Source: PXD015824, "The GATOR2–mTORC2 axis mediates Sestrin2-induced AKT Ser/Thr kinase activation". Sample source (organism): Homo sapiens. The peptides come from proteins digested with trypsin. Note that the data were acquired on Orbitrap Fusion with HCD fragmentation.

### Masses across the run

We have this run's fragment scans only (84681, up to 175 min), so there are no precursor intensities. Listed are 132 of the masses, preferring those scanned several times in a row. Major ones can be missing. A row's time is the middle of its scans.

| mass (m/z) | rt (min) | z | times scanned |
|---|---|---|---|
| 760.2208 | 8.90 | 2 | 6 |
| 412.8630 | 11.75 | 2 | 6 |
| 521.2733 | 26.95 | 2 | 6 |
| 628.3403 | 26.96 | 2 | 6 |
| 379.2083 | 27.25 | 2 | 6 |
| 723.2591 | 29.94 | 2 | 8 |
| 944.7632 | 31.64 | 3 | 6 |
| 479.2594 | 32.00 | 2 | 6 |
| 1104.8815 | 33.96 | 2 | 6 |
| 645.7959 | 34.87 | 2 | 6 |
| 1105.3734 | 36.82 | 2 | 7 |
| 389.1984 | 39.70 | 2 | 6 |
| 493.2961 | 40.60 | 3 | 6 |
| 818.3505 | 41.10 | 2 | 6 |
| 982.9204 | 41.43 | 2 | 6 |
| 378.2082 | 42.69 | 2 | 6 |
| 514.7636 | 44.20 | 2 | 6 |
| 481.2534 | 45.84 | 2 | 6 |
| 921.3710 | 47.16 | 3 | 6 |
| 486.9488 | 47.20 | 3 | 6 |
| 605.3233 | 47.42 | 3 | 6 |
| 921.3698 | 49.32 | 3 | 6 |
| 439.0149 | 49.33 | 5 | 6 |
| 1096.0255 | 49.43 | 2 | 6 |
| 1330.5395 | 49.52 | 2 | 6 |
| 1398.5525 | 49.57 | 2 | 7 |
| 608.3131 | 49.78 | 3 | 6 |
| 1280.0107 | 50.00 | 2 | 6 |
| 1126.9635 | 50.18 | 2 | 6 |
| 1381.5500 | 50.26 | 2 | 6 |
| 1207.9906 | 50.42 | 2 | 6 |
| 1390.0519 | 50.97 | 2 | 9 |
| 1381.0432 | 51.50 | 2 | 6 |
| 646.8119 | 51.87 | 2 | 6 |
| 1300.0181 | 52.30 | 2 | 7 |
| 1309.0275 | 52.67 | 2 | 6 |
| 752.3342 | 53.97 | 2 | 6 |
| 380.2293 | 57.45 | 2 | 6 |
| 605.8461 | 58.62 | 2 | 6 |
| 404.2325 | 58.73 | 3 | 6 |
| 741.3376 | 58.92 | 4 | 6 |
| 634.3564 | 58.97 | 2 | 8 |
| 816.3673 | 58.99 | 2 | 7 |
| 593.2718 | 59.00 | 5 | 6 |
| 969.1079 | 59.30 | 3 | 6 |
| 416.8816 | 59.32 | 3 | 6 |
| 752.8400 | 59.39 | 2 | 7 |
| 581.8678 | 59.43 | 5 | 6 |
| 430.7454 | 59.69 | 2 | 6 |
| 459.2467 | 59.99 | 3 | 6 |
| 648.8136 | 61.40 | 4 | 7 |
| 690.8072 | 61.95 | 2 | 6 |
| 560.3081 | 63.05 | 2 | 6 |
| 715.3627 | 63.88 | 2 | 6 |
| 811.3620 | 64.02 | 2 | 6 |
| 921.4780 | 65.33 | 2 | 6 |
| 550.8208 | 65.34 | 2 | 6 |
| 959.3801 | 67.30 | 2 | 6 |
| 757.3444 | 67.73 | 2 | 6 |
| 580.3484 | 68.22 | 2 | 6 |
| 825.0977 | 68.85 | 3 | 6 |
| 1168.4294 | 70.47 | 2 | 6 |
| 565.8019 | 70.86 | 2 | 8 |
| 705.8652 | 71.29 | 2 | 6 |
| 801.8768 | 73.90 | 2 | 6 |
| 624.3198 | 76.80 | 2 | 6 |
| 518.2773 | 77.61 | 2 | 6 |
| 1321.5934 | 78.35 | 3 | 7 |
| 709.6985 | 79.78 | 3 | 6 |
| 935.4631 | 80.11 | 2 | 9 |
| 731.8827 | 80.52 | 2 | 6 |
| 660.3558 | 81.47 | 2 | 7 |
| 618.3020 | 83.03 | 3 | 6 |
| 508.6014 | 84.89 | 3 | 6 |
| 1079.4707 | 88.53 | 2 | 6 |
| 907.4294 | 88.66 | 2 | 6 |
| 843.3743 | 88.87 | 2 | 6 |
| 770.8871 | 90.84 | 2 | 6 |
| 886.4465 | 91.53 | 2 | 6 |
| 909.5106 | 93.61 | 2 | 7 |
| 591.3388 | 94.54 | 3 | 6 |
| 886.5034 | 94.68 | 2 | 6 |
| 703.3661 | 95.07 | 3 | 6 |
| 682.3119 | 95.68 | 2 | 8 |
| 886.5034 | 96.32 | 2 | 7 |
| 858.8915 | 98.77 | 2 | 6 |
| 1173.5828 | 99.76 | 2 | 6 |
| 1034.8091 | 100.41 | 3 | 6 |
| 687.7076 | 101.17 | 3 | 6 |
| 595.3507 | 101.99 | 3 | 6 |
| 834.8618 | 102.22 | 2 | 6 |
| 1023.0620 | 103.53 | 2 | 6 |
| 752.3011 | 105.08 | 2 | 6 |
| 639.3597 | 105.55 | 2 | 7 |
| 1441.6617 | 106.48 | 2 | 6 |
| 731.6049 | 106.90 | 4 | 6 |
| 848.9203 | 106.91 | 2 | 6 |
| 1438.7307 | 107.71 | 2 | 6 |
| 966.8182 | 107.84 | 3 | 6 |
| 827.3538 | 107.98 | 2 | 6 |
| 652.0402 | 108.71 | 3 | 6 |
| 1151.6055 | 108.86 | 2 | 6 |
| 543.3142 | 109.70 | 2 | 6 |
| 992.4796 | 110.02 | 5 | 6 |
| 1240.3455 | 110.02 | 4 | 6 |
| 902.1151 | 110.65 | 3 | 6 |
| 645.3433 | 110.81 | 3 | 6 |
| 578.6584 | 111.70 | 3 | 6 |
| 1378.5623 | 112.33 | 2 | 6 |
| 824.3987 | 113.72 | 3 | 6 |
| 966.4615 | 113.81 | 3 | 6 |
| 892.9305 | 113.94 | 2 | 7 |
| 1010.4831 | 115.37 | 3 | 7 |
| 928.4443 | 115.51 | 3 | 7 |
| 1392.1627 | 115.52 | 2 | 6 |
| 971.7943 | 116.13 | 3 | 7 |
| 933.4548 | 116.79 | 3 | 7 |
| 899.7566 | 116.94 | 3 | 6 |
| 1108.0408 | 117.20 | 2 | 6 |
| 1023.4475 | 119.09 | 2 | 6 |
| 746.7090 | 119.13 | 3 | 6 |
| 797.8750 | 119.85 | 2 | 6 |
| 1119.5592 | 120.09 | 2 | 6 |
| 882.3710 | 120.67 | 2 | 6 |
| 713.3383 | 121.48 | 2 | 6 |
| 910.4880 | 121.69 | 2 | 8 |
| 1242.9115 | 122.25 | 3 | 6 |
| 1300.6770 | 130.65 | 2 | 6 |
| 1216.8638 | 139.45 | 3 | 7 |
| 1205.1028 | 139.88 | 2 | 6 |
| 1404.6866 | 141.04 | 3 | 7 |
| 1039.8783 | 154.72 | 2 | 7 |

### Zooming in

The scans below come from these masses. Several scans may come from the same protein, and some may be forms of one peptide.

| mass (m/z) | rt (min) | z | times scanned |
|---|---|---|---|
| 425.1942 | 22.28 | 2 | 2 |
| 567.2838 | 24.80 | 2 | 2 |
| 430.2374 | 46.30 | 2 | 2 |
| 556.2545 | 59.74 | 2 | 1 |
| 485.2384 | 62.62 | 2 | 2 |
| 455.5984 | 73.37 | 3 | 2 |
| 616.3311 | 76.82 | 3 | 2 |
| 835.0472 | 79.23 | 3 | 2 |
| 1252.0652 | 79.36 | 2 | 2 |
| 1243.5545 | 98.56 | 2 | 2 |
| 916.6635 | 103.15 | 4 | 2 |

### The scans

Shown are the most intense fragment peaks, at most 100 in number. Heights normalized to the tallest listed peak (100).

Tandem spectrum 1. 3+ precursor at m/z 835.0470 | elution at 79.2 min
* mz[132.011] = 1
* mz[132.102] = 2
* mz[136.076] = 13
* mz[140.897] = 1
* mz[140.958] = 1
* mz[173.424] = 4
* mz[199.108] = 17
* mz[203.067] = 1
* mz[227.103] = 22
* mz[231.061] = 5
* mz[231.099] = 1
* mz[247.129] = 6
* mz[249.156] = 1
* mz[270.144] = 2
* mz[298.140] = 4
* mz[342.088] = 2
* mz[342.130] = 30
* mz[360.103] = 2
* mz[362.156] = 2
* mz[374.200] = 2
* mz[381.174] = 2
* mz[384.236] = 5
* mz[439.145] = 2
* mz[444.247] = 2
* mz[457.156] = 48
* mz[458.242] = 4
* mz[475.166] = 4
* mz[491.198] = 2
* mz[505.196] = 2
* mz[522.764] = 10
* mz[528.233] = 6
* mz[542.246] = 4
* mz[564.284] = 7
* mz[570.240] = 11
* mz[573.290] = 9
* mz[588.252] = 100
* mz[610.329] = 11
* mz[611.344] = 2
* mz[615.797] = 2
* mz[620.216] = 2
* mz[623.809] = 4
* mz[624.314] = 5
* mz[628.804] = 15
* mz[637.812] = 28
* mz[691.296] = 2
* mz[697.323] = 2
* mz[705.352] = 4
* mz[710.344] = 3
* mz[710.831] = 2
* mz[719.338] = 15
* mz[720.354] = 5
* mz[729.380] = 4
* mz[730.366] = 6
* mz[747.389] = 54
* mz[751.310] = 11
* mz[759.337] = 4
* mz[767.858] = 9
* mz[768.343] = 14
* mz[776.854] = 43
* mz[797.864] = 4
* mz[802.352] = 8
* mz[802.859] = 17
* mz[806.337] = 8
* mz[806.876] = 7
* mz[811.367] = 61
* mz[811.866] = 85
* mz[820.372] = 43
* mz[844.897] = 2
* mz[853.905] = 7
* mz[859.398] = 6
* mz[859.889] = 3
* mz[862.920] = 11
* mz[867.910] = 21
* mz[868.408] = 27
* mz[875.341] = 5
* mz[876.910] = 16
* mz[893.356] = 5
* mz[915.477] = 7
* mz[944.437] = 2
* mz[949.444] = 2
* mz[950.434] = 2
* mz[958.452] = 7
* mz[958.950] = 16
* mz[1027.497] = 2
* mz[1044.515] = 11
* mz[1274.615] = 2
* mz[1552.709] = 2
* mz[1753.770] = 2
Fragment annotation: y1 (132.102), imm(Y) (136.076), internal PE-28 (199.108), internal DS (203.067), internal PE (227.103), internal DD (231.061), internal ET (231.099), y2 (247.129), internal PAE (298.140), internal PED (342.130), internal EDD (360.103), y3 (362.156), b6(2+) (374.200), b3 (384.236), internal PEDD (457.156), b8(2+) (458.242), y4 (491.198), internal YPED (505.196), b9(2+) (522.764), internal PAETE (528.233), b10-18(2+) (564.284), y5-18 (570.240), b10(2+) (573.290), y5 (588.252), b5 (610.329), b11-18(2+) (628.804), b11(2+) (637.812), internal PAETEY (691.296), b12-18(2+) (710.344), b12-17(2+) (710.831), b12(2+) (719.338), b6-18 (729.380), b6-17 (730.366), b6 (747.389), y6 (751.310), y19(3+) (759.337), b13-18(2+) (767.858), b13-17(2+) (768.343), b13(2+) (776.854), b14-18(2+) (811.367), b14-17(2+) (811.866), b14(2+) (820.372), b15-18(2+) (867.910), b15-17(2+) (868.408), b15(2+) (876.910), b8 (915.477), b16-18(2+) (949.444), b16(2+) (958.452), b16(2+) iso1 (958.950), b9-17 (1027.497), b9 (1044.515), b11 (1274.615), b13 (1552.709)
Proposed sequence: QVRPEHPAETEYDSLYPEDDL [very strong, 99%]

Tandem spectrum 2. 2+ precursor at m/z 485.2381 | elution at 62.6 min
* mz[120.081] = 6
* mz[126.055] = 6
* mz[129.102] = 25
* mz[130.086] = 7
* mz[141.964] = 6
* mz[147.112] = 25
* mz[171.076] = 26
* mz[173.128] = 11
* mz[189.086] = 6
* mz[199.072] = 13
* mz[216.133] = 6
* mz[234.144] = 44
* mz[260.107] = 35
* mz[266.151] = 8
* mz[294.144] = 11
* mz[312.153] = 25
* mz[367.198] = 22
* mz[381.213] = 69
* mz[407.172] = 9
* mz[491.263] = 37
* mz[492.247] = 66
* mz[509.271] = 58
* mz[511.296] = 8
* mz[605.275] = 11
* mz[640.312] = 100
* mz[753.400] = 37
Fragment annotation: imm(F) (120.081), y1-18 (129.102), y1-17 (130.086), y1 (147.112), a2 (189.086), b2-18 (199.072), y2-18 (216.133), y2 (234.144), internal MQ (260.107), b3-18 (312.153), y3 (381.213), internal MQF (407.172), y4-18 (491.263), y4-17 (492.247), y4 (509.271), y5 (640.312), y6 (753.400)
Proposed sequence: ESLMQFSK [very strong, 99%]

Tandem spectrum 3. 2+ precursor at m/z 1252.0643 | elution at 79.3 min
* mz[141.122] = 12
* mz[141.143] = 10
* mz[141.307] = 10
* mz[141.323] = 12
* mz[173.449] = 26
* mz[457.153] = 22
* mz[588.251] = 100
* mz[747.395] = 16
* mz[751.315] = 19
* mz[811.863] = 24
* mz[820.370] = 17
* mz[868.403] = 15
The same neutral mass as scan 1, in a different charge state and at about the same time. Shared peaks include that scan's b6, b14(2+), y5 and y6.
Fragment annotation: internal PEDD (457.153), y5 (588.251), b6 (747.395), y6 (751.315), b14-17(2+) (811.863), b14(2+) (820.370), b15-17(2+) (868.403)
Proposed sequence: QVRPEHPAETEYDSLYPEDDL [weak, 60%] or anything else [weak, 40%]

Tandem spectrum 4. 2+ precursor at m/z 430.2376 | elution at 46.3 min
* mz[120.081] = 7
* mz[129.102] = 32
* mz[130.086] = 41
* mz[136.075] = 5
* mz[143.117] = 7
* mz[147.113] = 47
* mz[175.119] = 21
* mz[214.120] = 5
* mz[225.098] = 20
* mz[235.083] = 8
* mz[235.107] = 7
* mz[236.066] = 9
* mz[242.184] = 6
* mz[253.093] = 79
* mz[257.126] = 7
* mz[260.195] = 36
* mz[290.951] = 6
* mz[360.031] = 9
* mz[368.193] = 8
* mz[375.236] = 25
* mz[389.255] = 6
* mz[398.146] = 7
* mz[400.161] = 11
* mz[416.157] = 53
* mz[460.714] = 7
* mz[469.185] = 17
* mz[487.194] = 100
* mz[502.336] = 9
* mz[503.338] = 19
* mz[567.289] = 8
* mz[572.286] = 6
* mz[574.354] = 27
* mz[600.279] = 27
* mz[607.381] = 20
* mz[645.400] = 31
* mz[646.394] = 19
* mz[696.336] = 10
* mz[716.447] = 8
Fragment annotation: -
Proposed sequence: unknown

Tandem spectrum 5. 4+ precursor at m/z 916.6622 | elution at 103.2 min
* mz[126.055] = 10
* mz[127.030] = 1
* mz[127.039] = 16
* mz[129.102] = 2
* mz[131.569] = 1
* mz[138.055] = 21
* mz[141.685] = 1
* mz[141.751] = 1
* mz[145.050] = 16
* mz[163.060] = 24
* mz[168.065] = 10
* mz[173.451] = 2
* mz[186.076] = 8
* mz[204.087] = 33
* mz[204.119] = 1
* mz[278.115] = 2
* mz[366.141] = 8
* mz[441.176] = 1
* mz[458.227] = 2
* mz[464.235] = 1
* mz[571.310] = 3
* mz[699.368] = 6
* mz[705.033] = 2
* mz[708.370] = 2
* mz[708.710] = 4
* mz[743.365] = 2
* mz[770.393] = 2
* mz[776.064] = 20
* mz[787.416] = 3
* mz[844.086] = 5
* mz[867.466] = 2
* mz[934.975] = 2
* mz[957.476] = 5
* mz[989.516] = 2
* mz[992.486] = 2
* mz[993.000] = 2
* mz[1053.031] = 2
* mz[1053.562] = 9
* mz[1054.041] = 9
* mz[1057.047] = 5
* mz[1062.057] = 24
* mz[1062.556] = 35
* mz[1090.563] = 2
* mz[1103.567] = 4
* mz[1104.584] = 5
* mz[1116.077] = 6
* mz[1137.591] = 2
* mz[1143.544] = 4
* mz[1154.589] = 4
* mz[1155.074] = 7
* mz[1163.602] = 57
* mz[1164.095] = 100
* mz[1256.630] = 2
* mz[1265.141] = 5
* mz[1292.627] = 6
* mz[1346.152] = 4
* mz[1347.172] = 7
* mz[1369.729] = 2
Fragment annotation: y1-18 (129.102), oxonium HexNAc fragment (138.055), oxonium HexNAc-2H2O (168.065), oxonium HexNAc-H2O (186.076), oxonium HexNAc (204.087), oxonium HexHexNAc (366.141), b4 (458.227), b5 (571.310), b6 (699.368), Y0(3+) (708.370), Y1(3+) (776.064), y7 (867.466), Y0(2+) (1062.057), Y0(2+) iso1 (1062.556), b10 (1143.544), Y1(2+) (1163.602), Y1(2+) iso1 (1164.095), b11 (1256.630), Y2(2+) (1265.141), Y3(2+) (1346.152), b12 (1369.729)
Proposed sequence: VDKDLQSLEDILHQVEN[Glycan:HexNAc2Hex7]K [strong, 90%]

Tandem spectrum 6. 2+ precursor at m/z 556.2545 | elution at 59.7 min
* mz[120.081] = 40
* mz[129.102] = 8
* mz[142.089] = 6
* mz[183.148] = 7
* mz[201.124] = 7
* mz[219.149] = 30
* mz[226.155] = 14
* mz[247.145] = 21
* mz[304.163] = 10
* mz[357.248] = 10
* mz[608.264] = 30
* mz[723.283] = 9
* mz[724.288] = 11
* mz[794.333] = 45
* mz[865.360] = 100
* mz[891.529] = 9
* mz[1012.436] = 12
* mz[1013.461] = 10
Fragment annotation: imm(F) (120.081), a2 (219.149), b2 (247.145), y4 (608.264), y5 (723.283), y6 (794.333), y7 (865.360), y8 (1012.436)
Proposed sequence: VFAADC[Carbamidomethyl]LC[Carbamidomethyl]R [very strong, 99%]

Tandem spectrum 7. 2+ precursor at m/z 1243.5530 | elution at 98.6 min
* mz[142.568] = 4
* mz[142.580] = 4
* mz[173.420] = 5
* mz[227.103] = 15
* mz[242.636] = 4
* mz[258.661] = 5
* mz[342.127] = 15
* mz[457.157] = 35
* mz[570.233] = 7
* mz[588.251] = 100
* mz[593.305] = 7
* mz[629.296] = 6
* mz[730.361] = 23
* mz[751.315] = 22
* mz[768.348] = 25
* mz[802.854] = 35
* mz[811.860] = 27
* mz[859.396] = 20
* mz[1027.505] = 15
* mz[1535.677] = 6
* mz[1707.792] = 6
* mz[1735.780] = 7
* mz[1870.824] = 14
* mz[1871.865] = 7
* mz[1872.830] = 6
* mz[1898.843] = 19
Compared with scan 1, this peptide measures about 17.03 Da lighter. Recurring here: scan 1's y5 and y6. Moved by the same mass, divided by the ion's charge: that scan's b5 to 593.305, b6 to 730.361, b9 to 1027.505, b11(2+) to 629.296, b13 to 1535.677.
Fragment annotation: internal PE (227.103), internal PED (342.127), internal PEDD (457.157), y5-18 (570.233), y5 (588.251), b5 (593.305), b11(2+) (629.296), b6 (730.361), y6 (751.315), b13(2+) (768.348), b14-18(2+) (802.854), b14(2+) (811.860), b15-18(2+) (859.396), b9 (1027.505), b13 (1535.677), a15 (1707.792), b15 (1735.780), b16 (1898.843)
Proposed sequence: [Gln->pyro-Glu]-QVRPEHPAETEYDSLYPEDDL [strong, 90%]

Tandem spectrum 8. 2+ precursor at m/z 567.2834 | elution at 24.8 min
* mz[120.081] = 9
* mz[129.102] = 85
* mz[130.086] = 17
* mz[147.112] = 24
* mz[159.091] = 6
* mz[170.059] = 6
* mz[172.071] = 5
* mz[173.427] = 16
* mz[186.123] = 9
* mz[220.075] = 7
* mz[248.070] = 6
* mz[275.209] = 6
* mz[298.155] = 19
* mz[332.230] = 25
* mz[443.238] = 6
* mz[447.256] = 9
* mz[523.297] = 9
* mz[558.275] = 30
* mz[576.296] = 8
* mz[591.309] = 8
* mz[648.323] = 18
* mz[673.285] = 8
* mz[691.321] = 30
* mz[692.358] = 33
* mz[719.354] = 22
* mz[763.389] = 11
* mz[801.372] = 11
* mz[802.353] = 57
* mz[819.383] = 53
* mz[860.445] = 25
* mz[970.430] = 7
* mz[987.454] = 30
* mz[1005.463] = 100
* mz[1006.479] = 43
Fragment annotation: y1-18 (129.102), y1-17 (130.086), y1 (147.112), imm(W) (159.091), internal GK (186.123), y2 (275.209), b2-17 (298.155), y3 (332.230), b3 (443.238), y4 (447.256), y5 (576.296), y6 (691.321), y7-18 (801.372), y7-17 (802.353), y7 (819.383), b8-17 (970.430), b8 (987.454), y8 (1005.463)
Proposed sequence: KWQDEDGKK [very strong, 99%]
Another precursor seems to contribute: GNTPATGTTQGK (2+, m/z 566.78): b2 (172.071), y6 (591.309), y7 (692.358), y8 (763.389), y9 (860.445)

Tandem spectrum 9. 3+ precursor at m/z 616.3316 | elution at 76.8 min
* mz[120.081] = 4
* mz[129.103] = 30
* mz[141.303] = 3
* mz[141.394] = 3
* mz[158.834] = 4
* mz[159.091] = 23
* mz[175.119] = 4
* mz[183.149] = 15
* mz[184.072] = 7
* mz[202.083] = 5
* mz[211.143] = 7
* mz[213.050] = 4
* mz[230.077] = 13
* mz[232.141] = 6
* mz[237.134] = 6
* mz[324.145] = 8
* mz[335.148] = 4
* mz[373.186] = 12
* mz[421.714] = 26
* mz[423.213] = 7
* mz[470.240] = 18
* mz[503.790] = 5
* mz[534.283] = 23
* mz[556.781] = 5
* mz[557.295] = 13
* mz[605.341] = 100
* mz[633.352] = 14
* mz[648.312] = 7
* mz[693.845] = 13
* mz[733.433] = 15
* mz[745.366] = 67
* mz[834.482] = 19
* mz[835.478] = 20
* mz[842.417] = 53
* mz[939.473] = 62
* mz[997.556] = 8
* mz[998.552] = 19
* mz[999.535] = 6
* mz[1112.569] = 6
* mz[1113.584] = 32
Fragment annotation: -
Proposed sequence: none found

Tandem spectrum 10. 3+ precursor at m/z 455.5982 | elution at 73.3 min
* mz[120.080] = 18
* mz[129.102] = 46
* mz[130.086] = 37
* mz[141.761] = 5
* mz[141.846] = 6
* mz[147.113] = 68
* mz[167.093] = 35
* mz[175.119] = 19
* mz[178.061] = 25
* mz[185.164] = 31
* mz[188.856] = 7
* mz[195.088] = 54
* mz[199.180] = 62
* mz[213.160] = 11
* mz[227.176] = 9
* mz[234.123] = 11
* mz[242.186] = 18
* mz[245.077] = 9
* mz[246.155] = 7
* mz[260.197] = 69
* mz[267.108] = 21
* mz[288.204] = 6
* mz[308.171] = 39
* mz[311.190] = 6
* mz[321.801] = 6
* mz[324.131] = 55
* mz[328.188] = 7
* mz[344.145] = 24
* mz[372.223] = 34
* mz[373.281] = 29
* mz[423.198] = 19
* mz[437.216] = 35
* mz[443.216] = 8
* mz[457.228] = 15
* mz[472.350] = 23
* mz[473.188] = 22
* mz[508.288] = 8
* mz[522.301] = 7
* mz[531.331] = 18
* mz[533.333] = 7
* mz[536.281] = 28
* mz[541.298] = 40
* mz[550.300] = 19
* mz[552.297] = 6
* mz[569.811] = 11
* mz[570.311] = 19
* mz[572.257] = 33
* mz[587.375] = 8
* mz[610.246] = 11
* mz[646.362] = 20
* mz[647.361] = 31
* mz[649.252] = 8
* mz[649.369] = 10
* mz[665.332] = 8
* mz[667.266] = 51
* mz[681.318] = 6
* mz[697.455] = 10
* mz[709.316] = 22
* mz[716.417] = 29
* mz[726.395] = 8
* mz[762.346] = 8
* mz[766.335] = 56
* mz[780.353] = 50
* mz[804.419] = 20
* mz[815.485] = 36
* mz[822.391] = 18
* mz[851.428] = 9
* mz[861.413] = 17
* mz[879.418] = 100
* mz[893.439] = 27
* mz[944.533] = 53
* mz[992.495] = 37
Fragment annotation: y1-18 (129.102), y1-17 (130.086), y1 (147.113), a2 (199.180), b2 (227.176), y2-18 (242.186), y2 (260.197), internal LGH (308.171), internal GHE (324.131), internal DVI (328.188), internal VED (344.145), y3 (373.281), internal GHEV (423.198), internal LGHE (437.216), internal VEDV (443.216), internal EDVI (457.228), y4 (472.350), internal EVED (473.188), a5 (522.301), y9(2+) (541.298), b5 (550.300), y10(2+) (569.811), y5 (587.375), b6 (649.369), y6 (716.417), y7 (815.485), b8 (893.439), y8 (944.533), b9 (992.495)
Proposed sequence: LLGHEVEDVIIK [very strong, 99%]

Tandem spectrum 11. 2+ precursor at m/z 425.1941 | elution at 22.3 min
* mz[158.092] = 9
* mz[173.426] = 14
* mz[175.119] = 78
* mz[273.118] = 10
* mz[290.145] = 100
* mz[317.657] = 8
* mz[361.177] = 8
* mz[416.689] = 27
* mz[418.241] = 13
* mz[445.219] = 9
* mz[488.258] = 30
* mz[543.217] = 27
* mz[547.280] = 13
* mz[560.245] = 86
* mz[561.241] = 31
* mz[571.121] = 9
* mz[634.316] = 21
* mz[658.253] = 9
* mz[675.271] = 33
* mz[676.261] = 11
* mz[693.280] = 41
Fragment annotation: y1-17 (158.092), y1 (175.119), y2-17 (273.118), y2 (290.145), precursor-17(2+) (416.689), b5 (445.219), b6-17 (543.217), b6 (560.245), b7-17 (658.253), b7 (675.271), y7-17 (676.261), y7 (693.280)
Proposed sequence: RGGSSDDR [very strong, 98%]

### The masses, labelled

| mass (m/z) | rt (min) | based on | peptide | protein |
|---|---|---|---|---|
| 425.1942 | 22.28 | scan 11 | RGGSSDDR | RBM17 |
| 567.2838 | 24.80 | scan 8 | KWQDEDGKK | RPL3 |
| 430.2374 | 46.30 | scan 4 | unknown | - |
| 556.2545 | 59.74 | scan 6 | VFAADC[Carbamidomethyl]LC[Carbamidomethyl]R | HEATR5B |
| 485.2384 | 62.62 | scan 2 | ESLMQFSK | UPF1 |
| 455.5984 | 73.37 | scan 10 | LLGHEVEDVIIK | UPF1 |
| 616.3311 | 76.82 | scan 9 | unknown | - |
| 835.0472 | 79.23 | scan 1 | QVRPEHPAETEYDSLYPEDDL | FGG |
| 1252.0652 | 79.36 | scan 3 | QVRPEHPAETEYDSLYPEDDL (uncertain) | FGG, if the peptide is right |
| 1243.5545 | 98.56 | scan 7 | [Gln->pyro-Glu]-QVRPEHPAETEYDSLYPEDDL | FGG |
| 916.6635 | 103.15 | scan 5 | VDKDLQSLEDILHQVEN[Glycan:HexNAc2Hex7]K | FGG |

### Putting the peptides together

- Scans 1, 5 and 7: 2 peptides of Fibrinogen gamma chain (FGG, P02679). These scans cover residues 62-79 and 433-453 of its 453 residues. Scan 3 may belong here too.
- Scans 2 and 10: 2 peptides of Regulator of nonsense transcripts 1 (UPF1, Q92900). These scans cover residues 456-467 and 919-926 of its 1129 residues.